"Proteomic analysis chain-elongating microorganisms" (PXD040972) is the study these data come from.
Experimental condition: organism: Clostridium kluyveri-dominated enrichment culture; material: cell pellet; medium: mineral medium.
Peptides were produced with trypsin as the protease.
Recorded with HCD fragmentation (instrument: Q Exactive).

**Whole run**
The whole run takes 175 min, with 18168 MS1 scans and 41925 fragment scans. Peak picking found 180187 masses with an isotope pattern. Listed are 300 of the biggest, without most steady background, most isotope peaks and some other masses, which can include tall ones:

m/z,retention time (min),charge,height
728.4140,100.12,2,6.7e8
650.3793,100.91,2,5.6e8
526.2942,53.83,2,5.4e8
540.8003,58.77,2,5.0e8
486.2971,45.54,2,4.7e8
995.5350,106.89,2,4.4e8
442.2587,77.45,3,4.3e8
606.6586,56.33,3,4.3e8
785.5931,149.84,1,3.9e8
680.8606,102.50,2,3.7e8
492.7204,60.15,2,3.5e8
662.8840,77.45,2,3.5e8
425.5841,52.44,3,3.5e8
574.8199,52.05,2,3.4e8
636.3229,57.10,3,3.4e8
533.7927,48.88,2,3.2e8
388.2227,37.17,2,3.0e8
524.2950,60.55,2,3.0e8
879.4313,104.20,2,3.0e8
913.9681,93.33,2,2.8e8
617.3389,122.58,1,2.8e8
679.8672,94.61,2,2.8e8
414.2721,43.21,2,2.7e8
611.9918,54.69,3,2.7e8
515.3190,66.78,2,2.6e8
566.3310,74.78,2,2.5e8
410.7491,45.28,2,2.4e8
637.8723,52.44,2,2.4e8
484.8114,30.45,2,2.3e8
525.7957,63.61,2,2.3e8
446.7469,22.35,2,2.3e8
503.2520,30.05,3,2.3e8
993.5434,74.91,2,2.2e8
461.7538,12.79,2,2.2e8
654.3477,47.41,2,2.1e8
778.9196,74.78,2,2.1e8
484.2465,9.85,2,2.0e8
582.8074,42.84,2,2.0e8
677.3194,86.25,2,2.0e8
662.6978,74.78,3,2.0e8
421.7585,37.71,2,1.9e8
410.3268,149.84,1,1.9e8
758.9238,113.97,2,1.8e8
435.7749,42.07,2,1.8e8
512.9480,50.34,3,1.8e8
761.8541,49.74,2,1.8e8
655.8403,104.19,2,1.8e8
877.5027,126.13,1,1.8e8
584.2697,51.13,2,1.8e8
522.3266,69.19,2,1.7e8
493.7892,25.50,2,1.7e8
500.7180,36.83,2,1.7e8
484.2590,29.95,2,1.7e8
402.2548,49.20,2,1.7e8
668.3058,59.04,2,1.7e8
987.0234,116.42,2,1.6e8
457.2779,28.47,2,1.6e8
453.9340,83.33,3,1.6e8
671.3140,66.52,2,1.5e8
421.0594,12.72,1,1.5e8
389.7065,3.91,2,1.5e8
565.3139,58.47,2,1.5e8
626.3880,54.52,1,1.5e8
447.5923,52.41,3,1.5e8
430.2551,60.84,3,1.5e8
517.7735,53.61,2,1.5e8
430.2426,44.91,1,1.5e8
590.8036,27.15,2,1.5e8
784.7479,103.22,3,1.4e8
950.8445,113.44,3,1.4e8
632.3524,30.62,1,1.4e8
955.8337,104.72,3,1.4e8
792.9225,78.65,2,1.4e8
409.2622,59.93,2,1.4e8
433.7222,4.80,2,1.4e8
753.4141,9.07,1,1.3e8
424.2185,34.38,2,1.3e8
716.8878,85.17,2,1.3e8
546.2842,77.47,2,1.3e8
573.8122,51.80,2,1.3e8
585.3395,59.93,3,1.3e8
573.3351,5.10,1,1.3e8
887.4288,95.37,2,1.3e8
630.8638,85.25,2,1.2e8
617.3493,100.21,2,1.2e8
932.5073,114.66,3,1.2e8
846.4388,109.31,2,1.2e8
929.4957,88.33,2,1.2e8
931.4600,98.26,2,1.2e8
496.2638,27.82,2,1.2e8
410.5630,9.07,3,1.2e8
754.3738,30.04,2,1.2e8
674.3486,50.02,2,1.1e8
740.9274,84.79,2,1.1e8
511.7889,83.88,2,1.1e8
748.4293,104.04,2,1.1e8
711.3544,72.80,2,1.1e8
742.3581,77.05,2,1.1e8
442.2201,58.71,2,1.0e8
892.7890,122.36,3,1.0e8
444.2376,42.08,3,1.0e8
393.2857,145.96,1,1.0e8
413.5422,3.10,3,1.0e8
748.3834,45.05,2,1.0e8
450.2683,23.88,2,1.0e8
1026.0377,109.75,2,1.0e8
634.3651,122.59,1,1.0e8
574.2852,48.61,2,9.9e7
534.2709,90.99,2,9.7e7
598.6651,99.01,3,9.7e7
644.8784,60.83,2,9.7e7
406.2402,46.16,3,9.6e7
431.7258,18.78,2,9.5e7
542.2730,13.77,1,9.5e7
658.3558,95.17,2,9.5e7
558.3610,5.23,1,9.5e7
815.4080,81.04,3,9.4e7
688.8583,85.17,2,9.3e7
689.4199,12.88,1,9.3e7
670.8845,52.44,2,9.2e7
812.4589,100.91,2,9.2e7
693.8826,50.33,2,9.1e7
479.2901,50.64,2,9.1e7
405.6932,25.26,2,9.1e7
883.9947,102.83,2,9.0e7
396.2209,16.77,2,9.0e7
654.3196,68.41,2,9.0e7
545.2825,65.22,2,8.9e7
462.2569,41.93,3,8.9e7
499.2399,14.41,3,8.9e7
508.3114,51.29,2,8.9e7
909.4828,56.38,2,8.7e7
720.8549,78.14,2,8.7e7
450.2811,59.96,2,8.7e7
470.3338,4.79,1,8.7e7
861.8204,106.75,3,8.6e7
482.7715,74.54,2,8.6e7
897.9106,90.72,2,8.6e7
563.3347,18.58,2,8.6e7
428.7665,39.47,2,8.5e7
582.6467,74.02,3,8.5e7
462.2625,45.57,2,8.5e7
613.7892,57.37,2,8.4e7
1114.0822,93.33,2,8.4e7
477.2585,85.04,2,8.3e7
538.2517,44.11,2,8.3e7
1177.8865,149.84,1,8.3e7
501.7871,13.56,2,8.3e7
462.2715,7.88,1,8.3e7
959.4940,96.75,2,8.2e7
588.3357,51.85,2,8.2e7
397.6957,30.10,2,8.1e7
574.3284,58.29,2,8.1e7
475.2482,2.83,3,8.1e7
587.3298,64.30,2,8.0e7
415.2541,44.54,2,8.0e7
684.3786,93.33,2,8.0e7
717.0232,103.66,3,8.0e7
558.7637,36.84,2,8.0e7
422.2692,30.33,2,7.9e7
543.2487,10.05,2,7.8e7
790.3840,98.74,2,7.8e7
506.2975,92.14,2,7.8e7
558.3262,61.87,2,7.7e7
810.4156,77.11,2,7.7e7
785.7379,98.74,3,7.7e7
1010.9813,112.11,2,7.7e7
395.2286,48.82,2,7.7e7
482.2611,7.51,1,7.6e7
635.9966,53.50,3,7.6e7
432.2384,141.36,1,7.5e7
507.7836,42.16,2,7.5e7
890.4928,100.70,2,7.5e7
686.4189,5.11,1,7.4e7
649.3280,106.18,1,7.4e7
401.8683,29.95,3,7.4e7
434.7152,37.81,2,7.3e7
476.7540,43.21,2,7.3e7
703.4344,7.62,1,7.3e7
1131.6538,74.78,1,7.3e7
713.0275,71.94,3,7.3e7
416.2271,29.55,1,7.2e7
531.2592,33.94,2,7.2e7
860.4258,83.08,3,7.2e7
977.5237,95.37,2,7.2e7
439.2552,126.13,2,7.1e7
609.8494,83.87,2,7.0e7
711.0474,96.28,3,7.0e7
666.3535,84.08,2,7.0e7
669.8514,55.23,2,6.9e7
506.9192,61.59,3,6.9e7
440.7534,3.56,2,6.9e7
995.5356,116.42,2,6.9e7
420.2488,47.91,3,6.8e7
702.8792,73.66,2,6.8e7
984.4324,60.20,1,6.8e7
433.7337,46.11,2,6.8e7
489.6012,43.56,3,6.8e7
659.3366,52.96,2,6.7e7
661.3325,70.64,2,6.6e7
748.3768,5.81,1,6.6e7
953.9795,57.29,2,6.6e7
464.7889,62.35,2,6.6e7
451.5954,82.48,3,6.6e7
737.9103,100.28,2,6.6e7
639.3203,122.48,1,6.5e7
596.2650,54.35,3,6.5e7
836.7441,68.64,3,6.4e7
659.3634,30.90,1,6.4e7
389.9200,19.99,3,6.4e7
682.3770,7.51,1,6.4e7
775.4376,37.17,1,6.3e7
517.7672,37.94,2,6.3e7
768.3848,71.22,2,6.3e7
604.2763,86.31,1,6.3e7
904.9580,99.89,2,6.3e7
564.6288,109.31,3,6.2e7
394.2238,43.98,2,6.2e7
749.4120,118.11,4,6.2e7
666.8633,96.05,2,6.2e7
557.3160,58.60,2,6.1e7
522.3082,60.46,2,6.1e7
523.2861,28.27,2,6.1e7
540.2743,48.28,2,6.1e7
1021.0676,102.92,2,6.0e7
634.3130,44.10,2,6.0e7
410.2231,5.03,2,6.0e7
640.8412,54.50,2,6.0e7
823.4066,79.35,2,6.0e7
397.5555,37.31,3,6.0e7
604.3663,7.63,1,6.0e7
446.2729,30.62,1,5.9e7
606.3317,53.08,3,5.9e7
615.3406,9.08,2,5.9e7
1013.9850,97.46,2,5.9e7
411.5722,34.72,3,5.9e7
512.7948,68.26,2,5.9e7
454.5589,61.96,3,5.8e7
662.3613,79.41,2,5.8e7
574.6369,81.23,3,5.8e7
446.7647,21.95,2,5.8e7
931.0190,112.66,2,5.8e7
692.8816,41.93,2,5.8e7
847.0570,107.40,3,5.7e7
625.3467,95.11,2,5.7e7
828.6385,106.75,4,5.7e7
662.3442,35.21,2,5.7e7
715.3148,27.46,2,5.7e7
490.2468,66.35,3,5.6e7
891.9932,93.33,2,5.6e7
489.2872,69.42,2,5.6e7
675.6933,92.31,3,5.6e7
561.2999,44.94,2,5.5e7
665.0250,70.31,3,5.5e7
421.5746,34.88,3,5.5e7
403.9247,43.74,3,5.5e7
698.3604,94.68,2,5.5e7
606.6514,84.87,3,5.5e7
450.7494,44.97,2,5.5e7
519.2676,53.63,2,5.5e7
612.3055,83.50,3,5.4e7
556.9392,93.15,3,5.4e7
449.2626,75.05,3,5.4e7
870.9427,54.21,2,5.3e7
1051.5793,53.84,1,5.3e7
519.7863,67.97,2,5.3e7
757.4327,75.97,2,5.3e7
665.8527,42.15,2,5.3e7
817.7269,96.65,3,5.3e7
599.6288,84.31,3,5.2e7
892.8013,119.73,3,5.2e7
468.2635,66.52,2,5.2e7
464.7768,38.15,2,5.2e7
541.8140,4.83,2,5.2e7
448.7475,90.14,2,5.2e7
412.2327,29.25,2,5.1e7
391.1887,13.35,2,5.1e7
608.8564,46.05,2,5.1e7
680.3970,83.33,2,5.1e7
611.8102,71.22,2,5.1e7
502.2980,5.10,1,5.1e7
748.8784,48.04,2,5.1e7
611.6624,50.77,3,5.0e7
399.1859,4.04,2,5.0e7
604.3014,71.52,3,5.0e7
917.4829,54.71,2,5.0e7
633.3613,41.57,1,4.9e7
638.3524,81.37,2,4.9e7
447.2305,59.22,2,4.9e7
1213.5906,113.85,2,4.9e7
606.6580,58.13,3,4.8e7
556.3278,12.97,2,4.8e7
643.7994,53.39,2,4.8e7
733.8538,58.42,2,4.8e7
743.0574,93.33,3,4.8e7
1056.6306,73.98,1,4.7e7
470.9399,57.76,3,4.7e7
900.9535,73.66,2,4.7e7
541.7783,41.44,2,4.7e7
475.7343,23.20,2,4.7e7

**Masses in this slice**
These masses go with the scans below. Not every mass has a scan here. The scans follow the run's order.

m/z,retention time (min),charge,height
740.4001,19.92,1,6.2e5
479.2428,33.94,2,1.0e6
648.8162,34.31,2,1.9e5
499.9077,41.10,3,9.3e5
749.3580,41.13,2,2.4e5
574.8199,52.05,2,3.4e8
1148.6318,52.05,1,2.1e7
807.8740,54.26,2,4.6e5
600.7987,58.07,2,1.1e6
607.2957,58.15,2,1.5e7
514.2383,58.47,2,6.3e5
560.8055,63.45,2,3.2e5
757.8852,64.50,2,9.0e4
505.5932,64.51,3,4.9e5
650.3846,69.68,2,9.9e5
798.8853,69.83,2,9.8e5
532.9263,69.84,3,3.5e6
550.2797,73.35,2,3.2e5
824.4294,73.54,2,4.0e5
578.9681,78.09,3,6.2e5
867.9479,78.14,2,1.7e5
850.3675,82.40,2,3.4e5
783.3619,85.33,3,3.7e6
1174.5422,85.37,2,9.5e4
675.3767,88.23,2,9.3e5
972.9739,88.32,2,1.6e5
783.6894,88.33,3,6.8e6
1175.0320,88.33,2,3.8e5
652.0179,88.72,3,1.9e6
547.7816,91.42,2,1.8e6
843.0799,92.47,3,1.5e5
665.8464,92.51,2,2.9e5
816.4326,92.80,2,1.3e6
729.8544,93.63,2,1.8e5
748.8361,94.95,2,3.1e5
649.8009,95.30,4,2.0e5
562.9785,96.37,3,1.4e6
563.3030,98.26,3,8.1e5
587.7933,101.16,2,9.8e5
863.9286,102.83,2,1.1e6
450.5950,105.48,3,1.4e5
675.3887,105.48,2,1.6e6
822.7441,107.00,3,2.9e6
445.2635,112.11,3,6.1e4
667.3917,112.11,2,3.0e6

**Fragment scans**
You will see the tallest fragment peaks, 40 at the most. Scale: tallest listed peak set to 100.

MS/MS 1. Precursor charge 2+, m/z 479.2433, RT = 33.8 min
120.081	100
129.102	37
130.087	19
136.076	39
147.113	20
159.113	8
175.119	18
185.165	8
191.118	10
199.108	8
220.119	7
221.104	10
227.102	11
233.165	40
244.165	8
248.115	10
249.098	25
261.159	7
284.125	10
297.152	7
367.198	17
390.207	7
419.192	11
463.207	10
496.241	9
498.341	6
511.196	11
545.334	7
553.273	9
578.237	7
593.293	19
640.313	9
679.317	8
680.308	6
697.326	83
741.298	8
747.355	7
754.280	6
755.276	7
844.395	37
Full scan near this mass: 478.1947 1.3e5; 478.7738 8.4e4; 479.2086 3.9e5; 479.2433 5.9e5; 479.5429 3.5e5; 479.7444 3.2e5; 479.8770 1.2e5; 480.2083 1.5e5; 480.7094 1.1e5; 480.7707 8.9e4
Top candidate: IFGSYSQR (0.95)
Fragment ions: {"175.12": "y1 +R", "390.21": "y3 +SQ", "553.27": "y4 +Y", "697.33": "y6 +GS", "844.40": "y7 +F", "261.16": "b2 +IF", "679.32": "y6-H2O", "233.17": "a2", "120.08": "imm. F", "136.08": "imm. Y"}

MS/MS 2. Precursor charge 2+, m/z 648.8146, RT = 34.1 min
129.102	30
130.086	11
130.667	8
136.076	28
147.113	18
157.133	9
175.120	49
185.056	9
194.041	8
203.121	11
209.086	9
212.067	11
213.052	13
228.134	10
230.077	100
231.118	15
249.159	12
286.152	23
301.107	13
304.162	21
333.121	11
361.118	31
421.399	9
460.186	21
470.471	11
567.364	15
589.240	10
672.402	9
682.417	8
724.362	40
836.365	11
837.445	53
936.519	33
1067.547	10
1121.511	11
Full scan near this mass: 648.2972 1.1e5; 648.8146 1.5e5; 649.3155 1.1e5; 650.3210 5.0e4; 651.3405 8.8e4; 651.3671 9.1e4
Top candidate: DNMVIYKEER (0.99)
Fragment ions: {"175.12": "y1 +R", "304.16": "y2 +E", "724.36": "y5 +YKE", "837.45": "y6 +I", "936.52": "y7 +V", "1067.55": "y8 +M", "230.08": "b2 +DN", "361.12": "b3 +M", "460.19": "b4 +V", "286.15": "y2-H2O", "212.07": "b2-H2O", "213.05": "b2-NH3", "333.12": "a3", "203.12": "internal-MV-CO", "231.12": "internal-MV", "136.08": "imm. Y"}

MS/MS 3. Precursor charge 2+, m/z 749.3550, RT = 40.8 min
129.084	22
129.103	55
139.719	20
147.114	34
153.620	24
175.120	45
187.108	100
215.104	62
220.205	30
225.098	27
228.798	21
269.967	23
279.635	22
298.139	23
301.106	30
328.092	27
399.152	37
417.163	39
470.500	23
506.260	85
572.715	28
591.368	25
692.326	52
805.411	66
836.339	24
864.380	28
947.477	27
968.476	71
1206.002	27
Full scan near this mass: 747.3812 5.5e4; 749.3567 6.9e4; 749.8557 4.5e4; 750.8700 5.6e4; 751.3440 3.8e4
Top candidate: DVDSLYIADGHHR (0.99)
Fragment ions: {"175.12": "y1 +R", "506.26": "y4 +GHH", "692.33": "y6 +AD", "805.41": "y7 +I", "968.48": "y8 +Y", "215.10": "b2 +DV", "417.16": "b4 +DS", "399.15": "b4-H2O", "187.11": "a2"}

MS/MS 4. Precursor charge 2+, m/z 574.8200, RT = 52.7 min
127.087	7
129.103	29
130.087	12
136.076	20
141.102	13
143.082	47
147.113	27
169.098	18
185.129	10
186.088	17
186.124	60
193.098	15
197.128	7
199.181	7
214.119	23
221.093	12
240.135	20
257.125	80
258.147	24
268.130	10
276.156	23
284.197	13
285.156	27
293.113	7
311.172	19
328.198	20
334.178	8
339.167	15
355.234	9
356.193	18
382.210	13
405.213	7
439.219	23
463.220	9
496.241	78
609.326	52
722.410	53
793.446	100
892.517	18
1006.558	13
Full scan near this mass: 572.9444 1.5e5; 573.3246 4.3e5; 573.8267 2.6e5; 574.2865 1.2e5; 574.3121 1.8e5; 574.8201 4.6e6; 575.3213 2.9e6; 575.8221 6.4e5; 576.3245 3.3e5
Top candidate: AANVALIGYEK (0.99)
Fragment ions: {"147.11": "y1 +K", "276.16": "y2 +E", "439.22": "y3 +Y", "496.24": "y4 +G", "609.33": "y5 +I", "722.41": "y6 +L", "793.45": "y7 +A", "892.52": "y8 +V", "1006.56": "y9 +N", "143.08": "b2 +AA", "257.13": "b3 +N", "356.19": "b4 +V", "129.10": "y1-H2O", "130.09": "y1-NH3", "258.15": "y2-H2O", "339.17": "b4-NH3", "328.20": "a4", "185.13": "internal-AL", "186.09": "internal-AN", "186.12": "internal-NV-CO", "193.10": "internal-GY-CO", "214.12": "internal-NV", "221.09": "internal-GY", "284.20": "internal-VAL", "285.16": "internal-ANV", "293.11": "internal-YE", "334.18": "internal-IGY", "355.23": "internal-ALIG", "463.22": "internal-IGYE", "136.08": "imm. Y"}

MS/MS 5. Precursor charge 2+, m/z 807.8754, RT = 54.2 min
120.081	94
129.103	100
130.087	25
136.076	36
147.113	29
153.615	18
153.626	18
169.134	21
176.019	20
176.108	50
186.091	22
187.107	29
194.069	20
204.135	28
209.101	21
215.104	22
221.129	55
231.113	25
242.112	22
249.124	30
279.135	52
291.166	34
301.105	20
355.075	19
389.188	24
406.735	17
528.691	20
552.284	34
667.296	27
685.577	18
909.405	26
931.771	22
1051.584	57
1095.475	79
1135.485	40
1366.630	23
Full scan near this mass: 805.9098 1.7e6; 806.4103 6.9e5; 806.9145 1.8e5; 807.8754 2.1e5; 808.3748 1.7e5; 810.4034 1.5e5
Top candidate: FTGTLGENQDNFSGK (0.99)
Fragment ions: {"147.11": "y1 +K", "204.14": "y2 +G", "291.17": "y3 +S", "552.28": "y5 +NF", "667.30": "y6 +D", "909.41": "y8 +NQ", "1095.48": "y10 +GE", "1366.63": "y13 +GTL", "249.12": "b2 +FT", "129.10": "y1-H2O", "130.09": "y1-NH3", "187.11": "y2-NH3", "231.11": "b2-H2O", "389.19": "b4-H2O", "221.13": "a2", "120.08": "imm. F"}

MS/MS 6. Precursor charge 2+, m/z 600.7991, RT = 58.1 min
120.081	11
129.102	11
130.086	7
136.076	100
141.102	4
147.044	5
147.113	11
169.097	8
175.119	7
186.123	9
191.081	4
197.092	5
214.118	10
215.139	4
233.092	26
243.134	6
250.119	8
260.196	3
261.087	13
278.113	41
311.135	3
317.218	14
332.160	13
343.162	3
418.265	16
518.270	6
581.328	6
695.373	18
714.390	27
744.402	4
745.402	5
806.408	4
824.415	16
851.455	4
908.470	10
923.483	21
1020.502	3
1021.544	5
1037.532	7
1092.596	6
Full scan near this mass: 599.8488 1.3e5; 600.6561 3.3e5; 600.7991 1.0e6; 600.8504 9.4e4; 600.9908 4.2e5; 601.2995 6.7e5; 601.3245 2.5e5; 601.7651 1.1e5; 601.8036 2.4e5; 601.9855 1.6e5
Top candidate: YNVENYTGLK (0.99)
Fragment ions: {"147.11": "y1 +K", "260.20": "y2 +L", "317.22": "y3 +G", "418.27": "y4 +T", "581.33": "y5 +Y", "695.37": "y6 +N", "824.42": "y7 +E", "923.48": "y8 +V", "1037.53": "y9 +N", "278.11": "b2 +YN", "129.10": "y1-H2O", "130.09": "y1-NH3", "806.41": "y7-H2O", "1020.50": "y9-NH3", "261.09": "b2-NH3", "250.12": "a2", "186.12": "internal-NV-CO", "214.12": "internal-NV", "343.16": "internal-NVE", "136.08": "imm. Y"}

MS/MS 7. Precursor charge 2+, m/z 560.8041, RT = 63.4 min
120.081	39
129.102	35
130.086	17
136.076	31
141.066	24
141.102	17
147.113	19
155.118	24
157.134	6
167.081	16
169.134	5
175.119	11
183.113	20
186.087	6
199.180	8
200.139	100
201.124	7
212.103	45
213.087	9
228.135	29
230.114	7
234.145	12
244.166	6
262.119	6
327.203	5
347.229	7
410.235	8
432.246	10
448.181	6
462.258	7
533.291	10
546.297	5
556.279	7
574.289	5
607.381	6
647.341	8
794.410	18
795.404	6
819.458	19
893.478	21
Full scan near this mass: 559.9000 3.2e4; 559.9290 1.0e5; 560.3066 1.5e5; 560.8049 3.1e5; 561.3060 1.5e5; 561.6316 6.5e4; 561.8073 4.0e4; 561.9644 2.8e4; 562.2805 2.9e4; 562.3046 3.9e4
Top candidate: NIVFNADLSK (0.99)
Fragment ions: {"147.11": "y1 +K", "234.15": "y2 +S", "347.23": "y3 +L", "462.26": "y4 +D", "533.29": "y5 +A", "647.34": "y6 +N", "794.41": "y7 +F", "893.48": "y8 +V", "228.14": "b2 +NI", "327.20": "b3 +V", "129.10": "y1-H2O", "130.09": "y1-NH3", "200.14": "a2", "183.11": "internal-LS-H2O", "186.09": "internal-NA", "201.12": "internal-LS", "262.12": "internal-FN", "448.18": "internal-FNAD", "120.08": "imm. F"}

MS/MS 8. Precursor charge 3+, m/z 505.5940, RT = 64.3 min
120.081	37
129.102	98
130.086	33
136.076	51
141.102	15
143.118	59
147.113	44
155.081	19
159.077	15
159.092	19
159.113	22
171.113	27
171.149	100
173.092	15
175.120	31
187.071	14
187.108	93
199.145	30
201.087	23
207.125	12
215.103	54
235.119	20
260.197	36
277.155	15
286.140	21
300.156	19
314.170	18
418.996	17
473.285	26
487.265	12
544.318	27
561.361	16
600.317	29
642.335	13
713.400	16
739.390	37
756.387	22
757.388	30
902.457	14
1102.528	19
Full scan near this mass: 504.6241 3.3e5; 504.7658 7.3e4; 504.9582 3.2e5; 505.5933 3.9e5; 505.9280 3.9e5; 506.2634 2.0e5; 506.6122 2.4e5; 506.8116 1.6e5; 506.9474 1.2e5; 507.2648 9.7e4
Top candidate: VVDVAEYPHPGFGK (0.99)
Fragment ions: {"147.11": "y1 +K", "642.34": "y6", "739.39": "y7 +P", "902.46": "y8 +Y", "1102.53": "y10 +AE", "199.15": "b2 +VV", "314.17": "b3 +D", "129.10": "y1-H2O", "130.09": "y1-NH3", "187.11": "y2-NH3", "171.15": "a2", "143.12": "internal-VA-CO", "155.08": "internal-PG", "171.11": "internal-VA", "173.09": "internal-AE-CO", "201.09": "internal-AE", "207.13": "internal-PH-CO", "215.10": "internal-VD", "235.12": "internal-PH", "286.14": "internal-DVA", "300.16": "internal-VAE", "120.08": "imm. F", "136.08": "imm. Y"}

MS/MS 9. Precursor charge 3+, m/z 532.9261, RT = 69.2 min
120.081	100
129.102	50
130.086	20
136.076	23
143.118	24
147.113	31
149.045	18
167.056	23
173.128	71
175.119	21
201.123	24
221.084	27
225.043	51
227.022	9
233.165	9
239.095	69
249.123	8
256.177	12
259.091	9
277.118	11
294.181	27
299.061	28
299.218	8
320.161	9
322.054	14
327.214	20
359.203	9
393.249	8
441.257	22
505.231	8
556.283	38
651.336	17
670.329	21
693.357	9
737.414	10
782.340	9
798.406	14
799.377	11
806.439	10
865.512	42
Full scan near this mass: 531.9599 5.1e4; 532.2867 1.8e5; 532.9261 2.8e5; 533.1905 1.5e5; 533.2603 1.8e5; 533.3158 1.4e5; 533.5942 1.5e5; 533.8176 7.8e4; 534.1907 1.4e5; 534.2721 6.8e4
Top candidate: RVANDNEFEEVFK (0.99)
Fragment ions: {"147.11": "y1 +K", "294.18": "y2 +F", "393.25": "y3 +V", "651.34": "y5 +EE", "798.41": "y6 +F", "256.18": "b2 +RV", "327.21": "b3 +A", "441.26": "b4 +N", "556.28": "b5 +D", "670.33": "b6 +N", "799.38": "b7 +E", "129.10": "y1-H2O", "130.09": "y1-NH3", "120.08": "b2-NH3++", "782.34": "b7-NH3", "299.22": "a3", "505.23": "internal-FEEV"}

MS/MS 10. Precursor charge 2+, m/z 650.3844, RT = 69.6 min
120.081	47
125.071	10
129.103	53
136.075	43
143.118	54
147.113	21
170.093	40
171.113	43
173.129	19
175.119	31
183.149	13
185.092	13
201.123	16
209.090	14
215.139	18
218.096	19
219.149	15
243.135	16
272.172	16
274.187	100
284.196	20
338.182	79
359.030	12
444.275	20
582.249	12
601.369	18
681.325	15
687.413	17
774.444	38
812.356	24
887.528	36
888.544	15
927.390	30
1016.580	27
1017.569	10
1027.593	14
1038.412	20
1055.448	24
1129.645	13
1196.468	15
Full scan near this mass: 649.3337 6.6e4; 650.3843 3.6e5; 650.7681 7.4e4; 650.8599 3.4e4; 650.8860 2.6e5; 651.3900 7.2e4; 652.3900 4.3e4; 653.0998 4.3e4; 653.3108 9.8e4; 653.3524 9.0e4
Top candidate: AVLELSGLKDVR (0.99)
Fragment ions: {"175.12": "y1 +R", "274.19": "y2 +V", "687.41": "y6", "774.44": "y7 +S", "887.53": "y8 +L", "1016.58": "y9 +E", "1129.65": "y10 +L", "171.11": "b2 +AV", "284.20": "b3 +L", "143.12": "a2"}

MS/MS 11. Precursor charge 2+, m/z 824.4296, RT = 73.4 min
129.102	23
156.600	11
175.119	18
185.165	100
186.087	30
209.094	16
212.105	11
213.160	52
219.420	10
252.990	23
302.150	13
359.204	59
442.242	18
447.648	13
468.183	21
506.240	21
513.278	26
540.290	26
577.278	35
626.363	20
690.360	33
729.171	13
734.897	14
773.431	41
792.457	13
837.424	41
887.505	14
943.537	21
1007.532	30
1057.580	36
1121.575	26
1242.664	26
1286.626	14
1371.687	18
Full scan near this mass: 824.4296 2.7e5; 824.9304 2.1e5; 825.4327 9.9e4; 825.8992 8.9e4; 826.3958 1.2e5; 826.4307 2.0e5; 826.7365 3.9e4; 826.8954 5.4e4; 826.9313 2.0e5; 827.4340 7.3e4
Top candidate: VIEGQNGLFIAM[Oxidation]PSR (0.99)
Fragment ions: {"175.12": "y1 +R", "359.20": "y3 +PS", "506.24": "y4 +M[Oxidation]", "577.28": "y5 +A", "690.36": "y6 +I", "837.42": "y7 +F", "1007.53": "y9 +GL", "1121.58": "y10 +N", "213.16": "b2 +VI", "442.24": "y4-CH4SO", "513.28": "y5-CH4SO", "626.36": "y6-CH4SO", "773.43": "y7-CH4SO", "943.54": "y9-CH4SO", "1057.58": "y10-CH4SO", "1242.66": "y12-CH4SO", "185.17": "a2", "186.09": "internal-GQ"}

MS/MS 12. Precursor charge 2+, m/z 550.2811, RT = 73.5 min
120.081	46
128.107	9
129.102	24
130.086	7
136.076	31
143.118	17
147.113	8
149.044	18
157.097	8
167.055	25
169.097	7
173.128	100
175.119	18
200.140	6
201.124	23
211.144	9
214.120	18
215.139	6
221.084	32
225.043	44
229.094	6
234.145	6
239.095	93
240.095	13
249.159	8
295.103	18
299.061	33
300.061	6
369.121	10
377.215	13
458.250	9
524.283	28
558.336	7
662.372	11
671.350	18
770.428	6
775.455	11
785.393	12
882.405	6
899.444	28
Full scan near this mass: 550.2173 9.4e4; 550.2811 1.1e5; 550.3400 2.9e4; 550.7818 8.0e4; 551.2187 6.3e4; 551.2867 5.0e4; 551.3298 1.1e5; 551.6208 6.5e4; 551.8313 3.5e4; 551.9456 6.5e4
Top candidate: SLNNFFTTR (0.99)
Fragment ions: {"175.12": "y1 +R", "377.22": "y3 +TT", "524.28": "y4 +F", "671.35": "y5 +F", "785.39": "y6 +N", "899.44": "y7 +N", "201.12": "b2 +SL", "882.41": "y7-NH3", "173.13": "a2", "120.08": "imm. F"}

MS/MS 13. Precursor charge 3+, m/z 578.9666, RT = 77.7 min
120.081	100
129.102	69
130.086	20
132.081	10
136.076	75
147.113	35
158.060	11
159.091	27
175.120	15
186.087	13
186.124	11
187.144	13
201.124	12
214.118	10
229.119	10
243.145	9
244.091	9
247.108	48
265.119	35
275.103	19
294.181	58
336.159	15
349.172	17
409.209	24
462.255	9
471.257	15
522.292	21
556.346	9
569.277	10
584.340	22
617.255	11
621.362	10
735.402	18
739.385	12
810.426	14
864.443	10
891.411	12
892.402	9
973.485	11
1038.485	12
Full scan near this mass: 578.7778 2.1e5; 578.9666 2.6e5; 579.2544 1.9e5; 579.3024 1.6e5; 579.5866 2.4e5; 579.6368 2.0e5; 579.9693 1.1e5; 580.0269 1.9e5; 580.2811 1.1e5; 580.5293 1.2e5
Top candidate: NKDIIIFGNEELSDK (0.99)
Fragment ions: {"147.11": "y1 +K", "349.17": "y3 +SD", "462.26": "y4 +L", "891.41": "y8", "243.15": "b2 +NK", "471.26": "b4 +DI", "584.34": "b5 +I", "129.10": "y1-H2O", "130.09": "y1-NH3", "556.35": "a5", "120.08": "imm. F"}

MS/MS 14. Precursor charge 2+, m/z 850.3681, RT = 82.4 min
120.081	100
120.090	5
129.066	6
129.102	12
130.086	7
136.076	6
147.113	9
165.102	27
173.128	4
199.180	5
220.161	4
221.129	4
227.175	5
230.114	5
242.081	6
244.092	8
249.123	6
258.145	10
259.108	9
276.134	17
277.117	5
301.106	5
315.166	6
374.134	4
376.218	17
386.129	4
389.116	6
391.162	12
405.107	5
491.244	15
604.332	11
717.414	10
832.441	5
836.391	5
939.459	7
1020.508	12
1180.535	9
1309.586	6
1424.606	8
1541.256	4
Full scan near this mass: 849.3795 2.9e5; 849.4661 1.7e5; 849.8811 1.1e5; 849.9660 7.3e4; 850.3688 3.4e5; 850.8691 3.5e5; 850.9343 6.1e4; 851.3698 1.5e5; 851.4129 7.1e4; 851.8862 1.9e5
Top candidate: FQDEC[Carbamidomethyl]GMDLLDTQK (0.99)
Fragment ions: {"147.11": "y1 +K", "376.22": "y3 +TQ", "491.24": "y4 +D", "604.33": "y5 +L", "717.41": "y6 +L", "832.44": "y7 +D", "1020.51": "y9 +GM", "1180.54": "y10 +C[Carbamidomethyl]", "1309.59": "y11 +E", "1424.61": "y12 +D", "276.13": "b2 +FQ", "391.16": "b3 +D", "129.10": "y1-H2O", "130.09": "y1-NH3", "258.15": "y2-NH3", "259.11": "b2-NH3", "374.13": "b3-NH3", "199.18": "internal-LL-CO", "227.18": "internal-LL", "230.11": "internal-TQ", "244.09": "internal-QD", "405.11": "internal-DEC[Carbamidomethyl]", "120.08": "imm. F"}

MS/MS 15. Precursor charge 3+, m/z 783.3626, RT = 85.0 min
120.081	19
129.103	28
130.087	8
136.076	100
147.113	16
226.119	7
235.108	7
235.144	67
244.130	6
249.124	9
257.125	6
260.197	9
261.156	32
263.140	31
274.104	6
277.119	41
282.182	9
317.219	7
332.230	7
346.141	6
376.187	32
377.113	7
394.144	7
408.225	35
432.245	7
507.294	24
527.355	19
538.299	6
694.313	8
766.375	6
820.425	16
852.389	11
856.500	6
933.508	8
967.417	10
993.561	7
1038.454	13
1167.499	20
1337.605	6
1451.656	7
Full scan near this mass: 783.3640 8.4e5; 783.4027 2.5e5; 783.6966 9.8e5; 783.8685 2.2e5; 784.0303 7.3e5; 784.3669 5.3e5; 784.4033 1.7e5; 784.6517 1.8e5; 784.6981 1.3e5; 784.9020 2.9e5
Top candidate: VYASDFTLNGIEADSASC[Carbamidomethyl]DGKK (0.90)
Fragment ions: {"147.11": "y1 +K", "332.23": "y3 +GK", "694.31": "y6 +SC[Carbamidomethyl]D", "852.39": "y8 +SA", "967.42": "y9 +D", "1038.45": "y10 +A", "1167.50": "y11 +E", "1337.61": "y13 +GI", "1451.66": "y14 +N", "263.14": "b2 +VY", "129.10": "y1-H2O", "130.09": "y1-NH3", "235.14": "a2", "235.11": "internal-YA", "249.12": "internal-FT", "274.10": "internal-ASD", "120.08": "imm. F", "136.08": "imm. Y"}

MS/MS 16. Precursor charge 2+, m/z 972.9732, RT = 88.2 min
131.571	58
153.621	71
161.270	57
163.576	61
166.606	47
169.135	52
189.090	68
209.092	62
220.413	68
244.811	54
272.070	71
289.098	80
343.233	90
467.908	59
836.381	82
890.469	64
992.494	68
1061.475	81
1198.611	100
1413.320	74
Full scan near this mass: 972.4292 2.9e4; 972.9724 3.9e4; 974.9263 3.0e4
Top candidate: QC[Carbamidomethyl]LLC[Carbamidomethyl]APVC[Carbamidomethyl]PDSSIPVK at M+1 (0.60); else another sequence or form (0.40)
Fragment ions: {"343.23": "y3 +PVK", "1198.61": "y11", "289.10": "b2 +QC[Carbamidomethyl]", "272.07": "b2-NH3"}

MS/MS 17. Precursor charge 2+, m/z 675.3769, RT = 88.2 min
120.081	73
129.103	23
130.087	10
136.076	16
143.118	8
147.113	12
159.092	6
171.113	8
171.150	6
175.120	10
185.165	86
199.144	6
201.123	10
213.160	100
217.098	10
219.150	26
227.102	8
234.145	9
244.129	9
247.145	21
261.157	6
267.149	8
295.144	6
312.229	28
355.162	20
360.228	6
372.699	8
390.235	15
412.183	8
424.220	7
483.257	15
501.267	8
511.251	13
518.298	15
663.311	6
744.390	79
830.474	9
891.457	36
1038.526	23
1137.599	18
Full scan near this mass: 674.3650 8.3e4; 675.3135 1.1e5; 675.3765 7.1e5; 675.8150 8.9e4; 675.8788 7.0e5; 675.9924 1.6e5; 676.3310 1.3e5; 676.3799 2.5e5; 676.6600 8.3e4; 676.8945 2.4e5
Top candidate: IVVFFPEQGVSK (0.99)
Fragment ions: {"147.11": "y1 +K", "234.15": "y2 +S", "390.24": "y4 +GV", "518.30": "y5 +Q", "744.39": "y7 +PE", "372.70": "y7++", "891.46": "y8 +F", "1038.53": "y9 +F", "1137.60": "y10 +V", "213.16": "b2 +IV", "312.23": "b3 +V", "129.10": "y1-H2O", "130.09": "y1-NH3", "501.27": "y5-NH3", "511.25": "y9-NH3++", "185.17": "a2", "171.15": "internal-VV-CO", "199.14": "internal-VV", "219.15": "internal-VF-CO", "227.10": "internal-PE", "244.13": "internal-GVS", "247.15": "internal-VF", "267.15": "internal-FF-CO", "295.14": "internal-FF", "355.16": "internal-PEQ", "412.18": "internal-PEQG", "120.08": "imm. F"}

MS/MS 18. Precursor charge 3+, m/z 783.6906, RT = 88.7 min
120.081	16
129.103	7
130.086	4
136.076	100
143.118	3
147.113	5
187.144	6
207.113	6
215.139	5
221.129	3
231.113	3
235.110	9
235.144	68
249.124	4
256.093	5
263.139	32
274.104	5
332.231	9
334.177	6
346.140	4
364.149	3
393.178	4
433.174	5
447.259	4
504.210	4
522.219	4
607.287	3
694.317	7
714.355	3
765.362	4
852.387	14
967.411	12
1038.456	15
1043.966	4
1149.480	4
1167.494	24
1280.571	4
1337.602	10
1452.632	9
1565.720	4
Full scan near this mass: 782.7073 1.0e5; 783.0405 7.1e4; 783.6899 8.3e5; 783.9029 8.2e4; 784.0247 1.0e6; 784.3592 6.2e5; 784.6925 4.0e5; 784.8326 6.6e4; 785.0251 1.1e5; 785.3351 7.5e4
Compared with scan 15, the neutral mass is about 0.98 Da heavier. The peaks in common include scan 15's y1, y3, y6, y8, y9, y10, y11 and y13. Moved by the same mass: scan 15's y14 to 1452.63.
Top candidate: VYASDFTLN[Deamidated]GIEADSASC[Carbamidomethyl]DGKK (0.99)
Fragment ions: {"147.11": "y1 +K", "332.23": "y3 +GK", "447.26": "y4 +D", "607.29": "y5 +C[Carbamidomethyl]", "694.32": "y6 +S", "765.36": "y7 +A", "852.39": "y8 +S", "967.41": "y9 +D", "1038.46": "y10 +A", "1167.49": "y11 +E", "1280.57": "y12 +I", "1337.60": "y13 +G", "1452.63": "y14 +N[Deamidated]", "1565.72": "y15 +L", "1043.97": "y20++", "263.14": "b2 +VY", "334.18": "b3 +A", "129.10": "y1-H2O", "130.09": "y1-NH3", "1149.48": "y11-H2O", "235.14": "a2", "187.14": "internal-TL-CO", "207.11": "internal-YA-CO", "215.14": "internal-TL", "221.13": "internal-FT-CO", "231.11": "internal-FT-H2O", "235.11": "internal-YA", "249.12": "internal-FT", "256.09": "internal-ASD-H2O", "274.10": "internal-ASD", "346.14": "internal-DFT-H2O", "364.15": "internal-DFT", "120.08": "imm. F", "136.08": "imm. Y"}

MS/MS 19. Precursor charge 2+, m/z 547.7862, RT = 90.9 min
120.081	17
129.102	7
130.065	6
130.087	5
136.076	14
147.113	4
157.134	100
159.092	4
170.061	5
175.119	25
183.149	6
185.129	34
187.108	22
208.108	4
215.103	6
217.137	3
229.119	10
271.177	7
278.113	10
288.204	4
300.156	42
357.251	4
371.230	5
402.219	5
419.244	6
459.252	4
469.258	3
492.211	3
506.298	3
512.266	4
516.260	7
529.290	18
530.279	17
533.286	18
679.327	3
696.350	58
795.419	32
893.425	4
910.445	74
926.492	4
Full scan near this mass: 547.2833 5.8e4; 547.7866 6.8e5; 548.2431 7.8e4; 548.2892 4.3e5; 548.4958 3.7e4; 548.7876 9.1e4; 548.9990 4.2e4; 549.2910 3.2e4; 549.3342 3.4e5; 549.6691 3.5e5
Top candidate: ALDVYNMLR (0.99)
Fragment ions: {"175.12": "y1 +R", "288.20": "y2 +L", "419.24": "y3 +M", "533.29": "y4 +N", "696.35": "y5 +Y", "795.42": "y6 +V", "910.45": "y7 +D", "512.27": "y8++ +L", "185.13": "b2 +AL", "300.16": "b3 +D", "271.18": "y2-NH3", "402.22": "y3-NH3", "516.26": "y4-NH3", "679.33": "y5-NH3", "893.43": "y7-NH3", "157.13": "a2", "187.11": "internal-DV-CO", "215.10": "internal-DV", "229.12": "internal-LD", "278.11": "internal-YN", "492.21": "internal-DVYN", "136.08": "imm. Y"}

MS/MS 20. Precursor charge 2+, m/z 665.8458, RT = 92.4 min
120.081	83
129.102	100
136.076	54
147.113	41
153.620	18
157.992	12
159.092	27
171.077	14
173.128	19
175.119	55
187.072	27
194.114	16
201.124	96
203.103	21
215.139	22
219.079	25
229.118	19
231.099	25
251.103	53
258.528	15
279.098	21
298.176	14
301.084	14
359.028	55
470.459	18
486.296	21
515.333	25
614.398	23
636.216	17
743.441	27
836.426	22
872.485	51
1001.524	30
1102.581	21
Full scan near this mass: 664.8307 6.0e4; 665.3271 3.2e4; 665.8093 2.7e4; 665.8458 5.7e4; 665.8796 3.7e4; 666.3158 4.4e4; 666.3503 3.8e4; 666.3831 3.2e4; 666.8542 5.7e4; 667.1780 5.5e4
Top candidate: DLTEEEVNLLR (0.99)
Fragment ions: {"175.12": "y1 +R", "515.33": "y4 +NLL", "614.40": "y5 +V", "743.44": "y6 +E", "872.49": "y7 +E", "1001.52": "y8 +E", "1102.58": "y9 +T", "229.12": "b2 +DL", "201.12": "a2"}

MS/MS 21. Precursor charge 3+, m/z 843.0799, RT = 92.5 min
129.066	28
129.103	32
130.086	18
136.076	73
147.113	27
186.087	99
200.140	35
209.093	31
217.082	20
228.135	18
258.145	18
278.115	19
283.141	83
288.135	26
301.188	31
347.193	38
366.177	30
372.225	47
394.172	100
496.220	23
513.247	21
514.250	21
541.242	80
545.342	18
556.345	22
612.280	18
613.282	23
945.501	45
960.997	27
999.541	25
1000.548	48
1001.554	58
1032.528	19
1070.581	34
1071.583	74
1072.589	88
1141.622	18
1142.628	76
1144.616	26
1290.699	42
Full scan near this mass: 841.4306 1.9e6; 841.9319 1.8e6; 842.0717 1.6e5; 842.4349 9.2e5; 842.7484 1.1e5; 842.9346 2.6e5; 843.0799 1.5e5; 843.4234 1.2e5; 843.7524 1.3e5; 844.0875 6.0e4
Top candidate: TDYNLVELGGAN[Deamidated]RYETNVAVAEK (0.25); else TDYNLVELGGANRYETN[Deamidated]VAVAEK (0.20); else TDYN[Deamidated]LVELGGANRYETNVAVAEK (0.05); else another sequence or form (0.50)
These differ only in where the modification sits.
Fragment ions (best match): {"147.11": "y1 +K", "347.19": "y3 +AE", "961.00": "y18++", "217.08": "b2 +TD", "129.10": "y1-H2O", "130.09": "y1-NH3", "258.15": "y2-H2O", "136.08": "imm. Y"}

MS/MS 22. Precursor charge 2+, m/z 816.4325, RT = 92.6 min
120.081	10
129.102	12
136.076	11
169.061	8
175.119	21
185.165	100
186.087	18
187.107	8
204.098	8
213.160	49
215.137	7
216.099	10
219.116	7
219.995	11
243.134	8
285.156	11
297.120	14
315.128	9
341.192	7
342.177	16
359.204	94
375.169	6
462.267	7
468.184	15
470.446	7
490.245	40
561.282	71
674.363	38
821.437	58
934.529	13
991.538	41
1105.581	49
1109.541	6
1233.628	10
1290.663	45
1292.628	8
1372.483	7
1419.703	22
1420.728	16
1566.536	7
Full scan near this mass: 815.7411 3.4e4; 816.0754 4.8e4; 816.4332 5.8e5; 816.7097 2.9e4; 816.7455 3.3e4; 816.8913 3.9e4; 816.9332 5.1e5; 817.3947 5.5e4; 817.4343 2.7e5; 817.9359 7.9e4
Compared with scan 11, this peptide measures about 15.99 Da lighter. Recurring here: that scan's b2, y1 and y3. Shifted by that mass: that scan's y4 to 490.25, y5 to 561.28, y6 to 674.36, y7 to 821.44, y9 to 991.54.
Top candidate: VIEGQNGLFIAMPSR (0.99)
Fragment ions: {"175.12": "y1 +R", "359.20": "y3 +PS", "490.25": "y4 +M", "561.28": "y5 +A", "674.36": "y6 +I", "821.44": "y7 +F", "991.54": "y9 +GL", "1105.58": "y10 +N", "1290.66": "y12 +GQ", "1419.70": "y13 +E", "213.16": "b2 +VI", "341.19": "y3-H2O", "342.18": "y3-NH3", "185.17": "a2", "186.09": "internal-GQ", "215.14": "internal-IE-CO", "243.13": "internal-IE", "285.16": "internal-NGL", "297.12": "internal-EGQ-H2O", "315.13": "internal-EGQ", "120.08": "imm. F"}

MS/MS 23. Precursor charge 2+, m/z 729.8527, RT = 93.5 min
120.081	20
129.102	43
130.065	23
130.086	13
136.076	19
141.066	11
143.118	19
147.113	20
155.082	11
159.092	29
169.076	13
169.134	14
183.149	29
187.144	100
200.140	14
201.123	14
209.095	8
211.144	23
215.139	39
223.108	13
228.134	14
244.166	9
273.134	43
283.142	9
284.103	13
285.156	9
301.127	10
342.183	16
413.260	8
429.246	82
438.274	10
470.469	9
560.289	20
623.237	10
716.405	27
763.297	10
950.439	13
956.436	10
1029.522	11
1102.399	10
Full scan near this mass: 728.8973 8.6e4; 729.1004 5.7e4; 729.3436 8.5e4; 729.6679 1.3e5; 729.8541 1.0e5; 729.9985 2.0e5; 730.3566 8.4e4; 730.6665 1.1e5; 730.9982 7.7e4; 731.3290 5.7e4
Top candidate: NWEELNIMPGGAK (0.90)
Fragment ions: {"147.11": "y1 +K", "429.25": "y5", "560.29": "y6 +M", "301.13": "b2 +NW", "129.10": "y1-H2O", "130.09": "y1-NH3", "200.14": "y2-H2O", "201.12": "y2-NH3", "284.10": "b2-NH3", "273.13": "a2", "283.14": "internal-PGGA", "342.18": "internal-IMP", "159.09": "imm. W"}

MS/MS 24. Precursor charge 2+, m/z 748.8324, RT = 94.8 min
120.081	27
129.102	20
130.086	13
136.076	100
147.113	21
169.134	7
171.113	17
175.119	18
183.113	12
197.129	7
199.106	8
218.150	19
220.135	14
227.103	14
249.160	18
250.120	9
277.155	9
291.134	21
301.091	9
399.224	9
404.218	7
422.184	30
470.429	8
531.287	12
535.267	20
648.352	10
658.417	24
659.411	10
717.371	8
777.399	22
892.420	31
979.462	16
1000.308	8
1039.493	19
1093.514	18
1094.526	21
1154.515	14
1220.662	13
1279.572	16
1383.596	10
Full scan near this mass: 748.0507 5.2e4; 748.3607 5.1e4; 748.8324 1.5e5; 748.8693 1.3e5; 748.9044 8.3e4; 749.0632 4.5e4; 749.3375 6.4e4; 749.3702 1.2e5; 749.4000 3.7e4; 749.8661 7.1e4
Top candidate: LGGDDFDELIC[Carbamidomethyl]SR (0.90)
Fragment ions: {"175.12": "y1 +R", "422.18": "y3 +C[Carbamidomethyl]S", "535.27": "y4 +I", "648.35": "y5 +L", "777.40": "y6 +E", "892.42": "y7 +D", "1039.49": "y8 +F", "1154.52": "y9 +D", "1383.60": "y12 +GGD", "171.11": "b2 +LG", "120.08": "imm. F"}

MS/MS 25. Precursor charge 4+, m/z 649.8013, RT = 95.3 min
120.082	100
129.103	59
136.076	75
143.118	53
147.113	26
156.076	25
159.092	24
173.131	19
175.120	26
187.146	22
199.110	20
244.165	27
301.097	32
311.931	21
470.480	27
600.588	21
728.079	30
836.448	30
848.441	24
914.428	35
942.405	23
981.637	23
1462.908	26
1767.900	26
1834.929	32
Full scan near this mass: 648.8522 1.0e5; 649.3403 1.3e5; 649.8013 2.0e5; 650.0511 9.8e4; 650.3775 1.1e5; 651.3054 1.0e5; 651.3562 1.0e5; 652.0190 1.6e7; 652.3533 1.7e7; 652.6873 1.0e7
Top candidate: no confident match

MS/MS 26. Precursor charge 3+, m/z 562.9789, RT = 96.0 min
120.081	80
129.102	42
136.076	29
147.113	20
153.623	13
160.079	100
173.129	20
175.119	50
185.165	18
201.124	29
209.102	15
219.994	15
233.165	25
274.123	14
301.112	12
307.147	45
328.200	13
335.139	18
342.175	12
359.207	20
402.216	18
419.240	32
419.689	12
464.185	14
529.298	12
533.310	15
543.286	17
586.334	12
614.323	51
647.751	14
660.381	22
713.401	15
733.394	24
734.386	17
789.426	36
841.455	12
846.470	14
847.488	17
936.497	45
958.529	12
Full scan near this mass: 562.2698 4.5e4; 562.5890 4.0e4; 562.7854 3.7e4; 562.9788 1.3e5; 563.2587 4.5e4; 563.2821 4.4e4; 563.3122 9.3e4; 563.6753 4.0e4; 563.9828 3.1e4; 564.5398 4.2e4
Top candidate: KGAATNAVQIAEC[Carbamidomethyl]LIK (0.99)
Fragment ions: {"147.11": "y1 +K", "533.31": "y4 +C[Carbamidomethyl]LI", "733.39": "y6 +AE", "846.47": "y7 +I", "328.20": "b4", "543.29": "b6 +TN", "614.32": "b7 +A", "713.40": "b8 +V", "841.46": "b9 +Q", "129.10": "y1-H2O", "120.08": "b3-H2O++", "586.33": "a7"}

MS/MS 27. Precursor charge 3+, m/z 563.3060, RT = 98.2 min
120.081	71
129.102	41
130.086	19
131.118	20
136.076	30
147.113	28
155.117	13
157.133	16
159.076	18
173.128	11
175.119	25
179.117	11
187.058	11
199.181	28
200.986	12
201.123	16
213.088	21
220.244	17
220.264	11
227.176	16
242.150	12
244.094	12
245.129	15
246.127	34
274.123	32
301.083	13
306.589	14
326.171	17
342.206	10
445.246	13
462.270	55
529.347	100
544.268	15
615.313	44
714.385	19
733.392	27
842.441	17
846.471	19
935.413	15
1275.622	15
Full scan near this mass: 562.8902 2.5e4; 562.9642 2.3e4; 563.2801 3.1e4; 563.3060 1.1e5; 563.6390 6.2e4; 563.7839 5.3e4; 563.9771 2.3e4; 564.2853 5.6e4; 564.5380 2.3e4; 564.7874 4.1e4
Against scan 26, the neutral mass is about 0.98 Da heavier. Recurring here: that scan's y1, y6 and y7. Shifted by that mass: scan 26's b6 to 544.27, b7 to 615.31, b8 to 714.39, b9 to 842.44.
Top candidate: KGAATN[Deamidated]AVQIAEC[Carbamidomethyl]LIK (0.85); else another sequence or form (0.15)
Fragment ions: {"147.11": "y1 +K", "733.39": "y6", "846.47": "y7 +I", "544.27": "b6", "615.31": "b7 +A", "714.39": "b8 +V", "842.44": "b9 +Q", "129.10": "y1-H2O", "130.09": "y1-NH3", "120.08": "b3-H2O++"}

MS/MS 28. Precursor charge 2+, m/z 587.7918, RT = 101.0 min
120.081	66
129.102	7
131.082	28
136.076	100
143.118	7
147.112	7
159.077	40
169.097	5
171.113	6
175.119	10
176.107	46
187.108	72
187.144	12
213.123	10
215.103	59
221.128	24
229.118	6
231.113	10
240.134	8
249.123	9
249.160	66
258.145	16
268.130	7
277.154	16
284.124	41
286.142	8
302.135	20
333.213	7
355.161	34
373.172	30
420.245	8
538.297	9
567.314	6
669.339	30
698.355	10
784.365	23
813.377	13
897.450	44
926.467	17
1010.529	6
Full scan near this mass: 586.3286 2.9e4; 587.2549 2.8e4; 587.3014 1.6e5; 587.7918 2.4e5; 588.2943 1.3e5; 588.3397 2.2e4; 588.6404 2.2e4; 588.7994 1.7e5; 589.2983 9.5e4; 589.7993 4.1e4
Top candidate: FTLDMFSSVK (0.99)
Fragment ions: {"147.11": "y1 +K", "333.21": "y3 +SV", "420.25": "y4 +S", "567.31": "y5 +F", "698.36": "y6 +M", "813.38": "y7 +D", "926.47": "y8 +L", "249.12": "b2 +FT", "129.10": "y1-H2O", "231.11": "b2-H2O", "221.13": "a2", "120.08": "imm. F"}

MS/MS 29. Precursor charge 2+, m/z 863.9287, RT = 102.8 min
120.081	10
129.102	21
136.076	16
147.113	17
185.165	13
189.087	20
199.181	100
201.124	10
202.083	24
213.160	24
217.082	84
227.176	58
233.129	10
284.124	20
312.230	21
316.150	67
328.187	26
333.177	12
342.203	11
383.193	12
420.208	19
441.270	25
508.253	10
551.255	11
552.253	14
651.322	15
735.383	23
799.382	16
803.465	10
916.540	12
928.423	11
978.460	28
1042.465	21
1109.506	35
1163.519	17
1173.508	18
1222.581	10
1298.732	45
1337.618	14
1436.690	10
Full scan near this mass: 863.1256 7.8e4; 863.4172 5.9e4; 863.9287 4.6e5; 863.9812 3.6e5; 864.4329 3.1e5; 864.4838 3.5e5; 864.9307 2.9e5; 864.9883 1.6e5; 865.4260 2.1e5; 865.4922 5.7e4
Top candidate: LIVDLMNEGGLSYM[Oxidation]R (0.90)
Fragment ions: {"799.38": "y7", "928.42": "y8 +E", "1042.47": "y9 +N", "1173.51": "y10 +M", "227.18": "b2 +LI", "441.27": "b4 +VD", "508.25": "y4-CH4SO", "735.38": "y7-CH4SO", "1109.51": "y10-CH4SO", "1337.62": "y12-CH4SO", "1436.69": "y13-CH4SO", "199.18": "a2", "328.19": "internal-IVD", "136.08": "imm. Y"}

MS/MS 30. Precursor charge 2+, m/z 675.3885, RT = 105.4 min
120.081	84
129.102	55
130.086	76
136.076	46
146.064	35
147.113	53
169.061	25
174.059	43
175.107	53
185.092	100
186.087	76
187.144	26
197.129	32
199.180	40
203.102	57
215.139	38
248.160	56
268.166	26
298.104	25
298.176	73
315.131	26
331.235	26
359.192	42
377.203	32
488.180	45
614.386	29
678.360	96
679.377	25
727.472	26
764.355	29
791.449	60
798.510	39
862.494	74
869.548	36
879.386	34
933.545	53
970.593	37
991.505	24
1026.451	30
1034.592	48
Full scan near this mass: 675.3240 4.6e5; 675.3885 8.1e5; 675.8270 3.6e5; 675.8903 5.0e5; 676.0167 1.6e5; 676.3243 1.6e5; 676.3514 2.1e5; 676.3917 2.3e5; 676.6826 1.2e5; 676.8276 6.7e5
Top candidate: TTLTAAITM[Oxidation]VLAK (0.99)
Fragment ions: {"147.11": "y1 +K", "331.24": "y3 +LA", "933.55": "y9", "1034.59": "y10 +T", "203.10": "b2 +TT", "129.10": "y1-H2O", "130.09": "y1-NH3", "614.39": "y6-CH4SO", "727.47": "y7-CH4SO", "798.51": "y8-CH4SO", "869.55": "y9-CH4SO", "970.59": "y10-CH4SO", "185.09": "b2-H2O", "298.18": "b3-H2O", "175.11": "a2"}

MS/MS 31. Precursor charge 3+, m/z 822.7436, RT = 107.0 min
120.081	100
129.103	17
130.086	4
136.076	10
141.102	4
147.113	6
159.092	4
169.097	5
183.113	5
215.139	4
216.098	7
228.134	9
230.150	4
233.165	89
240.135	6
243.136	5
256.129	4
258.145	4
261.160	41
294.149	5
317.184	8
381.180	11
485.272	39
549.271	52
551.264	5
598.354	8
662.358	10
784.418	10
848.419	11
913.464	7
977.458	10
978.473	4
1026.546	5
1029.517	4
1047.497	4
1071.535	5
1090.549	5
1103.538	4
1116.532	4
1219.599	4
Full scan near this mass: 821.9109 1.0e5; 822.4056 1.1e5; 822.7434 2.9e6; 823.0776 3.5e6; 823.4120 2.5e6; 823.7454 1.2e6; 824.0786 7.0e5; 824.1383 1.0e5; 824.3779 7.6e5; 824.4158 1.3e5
Top candidate: FLLNTNWTEKELEGELPASM[Oxidation]K (0.99)
Fragment ions: {"147.11": "y1 +K", "294.15": "y2 +M[Oxidation]", "381.18": "y3 +S", "549.27": "y5 +PA", "662.36": "y6 +L", "848.42": "y8 +GE", "977.46": "y9 +E", "1090.55": "y10 +L", "1219.60": "y11 +E", "1103.54": "y19++", "261.16": "b2 +FL", "129.10": "y1-H2O", "130.09": "y1-NH3", "230.15": "y2-CH4SO", "317.18": "y3-CH4SO", "485.27": "y5-CH4SO", "598.35": "y6-CH4SO", "784.42": "y8-CH4SO", "913.46": "y9-CH4SO", "1026.55": "y10-CH4SO", "1071.54": "y19-CH4SO++", "233.17": "a2", "141.10": "internal-PA-CO", "169.10": "internal-PA", "215.14": "internal-EL-CO", "216.10": "internal-NT", "228.13": "internal-LN", "240.14": "internal-EK-H2O", "243.14": "internal-EL", "256.13": "internal-PAS", "258.15": "internal-EK", "120.08": "imm. F", "159.09": "imm. W"}

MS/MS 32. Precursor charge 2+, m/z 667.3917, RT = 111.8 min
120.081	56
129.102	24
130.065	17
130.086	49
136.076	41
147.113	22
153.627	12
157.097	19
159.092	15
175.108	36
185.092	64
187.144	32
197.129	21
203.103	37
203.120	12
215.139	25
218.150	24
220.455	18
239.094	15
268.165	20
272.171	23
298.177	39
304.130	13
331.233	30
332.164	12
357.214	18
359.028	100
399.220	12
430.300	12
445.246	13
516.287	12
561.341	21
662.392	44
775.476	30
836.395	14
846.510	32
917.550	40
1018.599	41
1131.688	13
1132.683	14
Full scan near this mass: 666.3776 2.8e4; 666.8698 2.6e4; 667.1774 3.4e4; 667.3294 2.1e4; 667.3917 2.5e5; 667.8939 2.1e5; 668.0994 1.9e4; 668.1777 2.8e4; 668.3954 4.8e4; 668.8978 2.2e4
Relative to scan 30, this peptide measures about 15.99 Da lighter. The peaks in common include that scan's b2, y1 and y3. Moved by the same mass: scan 30's y9 to 917.55, y10 to 1018.60.
Top candidate: TTLTAAITMVLAK (0.99)
Fragment ions: {"147.11": "y1 +K", "218.15": "y2 +A", "331.23": "y3 +L", "430.30": "y4 +V", "561.34": "y5 +M", "662.39": "y6 +T", "775.48": "y7 +I", "846.51": "y8 +A", "917.55": "y9 +A", "1018.60": "y10 +T", "1131.69": "y11 +L", "203.10": "b2 +TT", "129.10": "y1-H2O", "130.09": "y1-NH3", "185.09": "b2-H2O", "298.18": "b3-H2O", "399.22": "b4-H2O", "175.11": "a2", "187.14": "internal-TL-CO", "197.13": "internal-TL-H2O", "215.14": "internal-TL", "332.16": "internal-TMV", "357.21": "internal-LTAA", "445.25": "internal-ITMV", "1132.68": "y11 13C"}

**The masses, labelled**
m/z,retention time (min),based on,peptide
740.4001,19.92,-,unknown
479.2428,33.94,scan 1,IFGSYSQR
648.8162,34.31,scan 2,DNMVIYKEER
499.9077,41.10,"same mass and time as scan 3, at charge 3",DVDSLYIADGHHR
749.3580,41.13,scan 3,DVDSLYIADGHHR
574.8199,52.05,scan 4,AANVALIGYEK
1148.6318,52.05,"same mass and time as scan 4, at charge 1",AANVALIGYEK
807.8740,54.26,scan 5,FTGTLGENQDNFSGK
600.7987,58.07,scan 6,YNVENYTGLK
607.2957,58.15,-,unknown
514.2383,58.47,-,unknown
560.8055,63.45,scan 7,NIVFNADLSK
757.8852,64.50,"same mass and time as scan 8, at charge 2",VVDVAEYPHPGFGK
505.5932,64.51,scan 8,VVDVAEYPHPGFGK
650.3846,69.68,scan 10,AVLELSGLKDVR
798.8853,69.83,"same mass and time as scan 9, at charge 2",RVANDNEFEEVFK
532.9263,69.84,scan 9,RVANDNEFEEVFK
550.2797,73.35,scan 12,SLNNFFTTR
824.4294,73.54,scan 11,VIEGQNGLFIAM[Oxidation]PSR
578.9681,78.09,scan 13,NKDIIIFGNEELSDK
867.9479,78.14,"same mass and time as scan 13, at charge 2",NKDIIIFGNEELSDK
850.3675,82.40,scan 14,FQDEC[Carbamidomethyl]GMDLLDTQK
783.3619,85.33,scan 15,VYASDFTLNGIEADSASC[Carbamidomethyl]DGKK
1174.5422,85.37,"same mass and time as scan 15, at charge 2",VYASDFTLNGIEADSASC[Carbamidomethyl]DGKK
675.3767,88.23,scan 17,IVVFFPEQGVSK
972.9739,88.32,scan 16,QC[Carbamidomethyl]LLC[Carbamidomethyl]APVC[Carbamidomethyl]PDSSIPVK at M+1 (uncertain)
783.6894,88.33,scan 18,VYASDFTLN[Deamidated]GIEADSASC[Carbamidomethyl]DGKK
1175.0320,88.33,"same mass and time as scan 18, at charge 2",VYASDFTLN[Deamidated]GIEADSASC[Carbamidomethyl]DGKK
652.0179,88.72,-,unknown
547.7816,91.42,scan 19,ALDVYNMLR
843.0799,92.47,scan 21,TDYNLVELGGAN[Deamidated]RYETNVAVAEK (only a guess)
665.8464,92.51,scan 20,DLTEEEVNLLR
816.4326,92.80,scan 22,VIEGQNGLFIAMPSR
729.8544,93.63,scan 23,NWEELNIMPGGAK
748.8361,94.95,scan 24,LGGDDFDELIC[Carbamidomethyl]SR
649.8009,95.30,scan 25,unknown
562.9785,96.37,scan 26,KGAATNAVQIAEC[Carbamidomethyl]LIK
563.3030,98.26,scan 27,KGAATN[Deamidated]AVQIAEC[Carbamidomethyl]LIK
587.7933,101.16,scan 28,FTLDMFSSVK
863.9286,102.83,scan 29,LIVDLMNEGGLSYM[Oxidation]R
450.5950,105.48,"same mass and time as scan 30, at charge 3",TTLTAAITM[Oxidation]VLAK
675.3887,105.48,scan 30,TTLTAAITM[Oxidation]VLAK
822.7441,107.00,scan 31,FLLNTNWTEKELEGELPASM[Oxidation]K
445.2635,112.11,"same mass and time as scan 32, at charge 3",TTLTAAITMVLAK
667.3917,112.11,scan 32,TTLTAAITMVLAK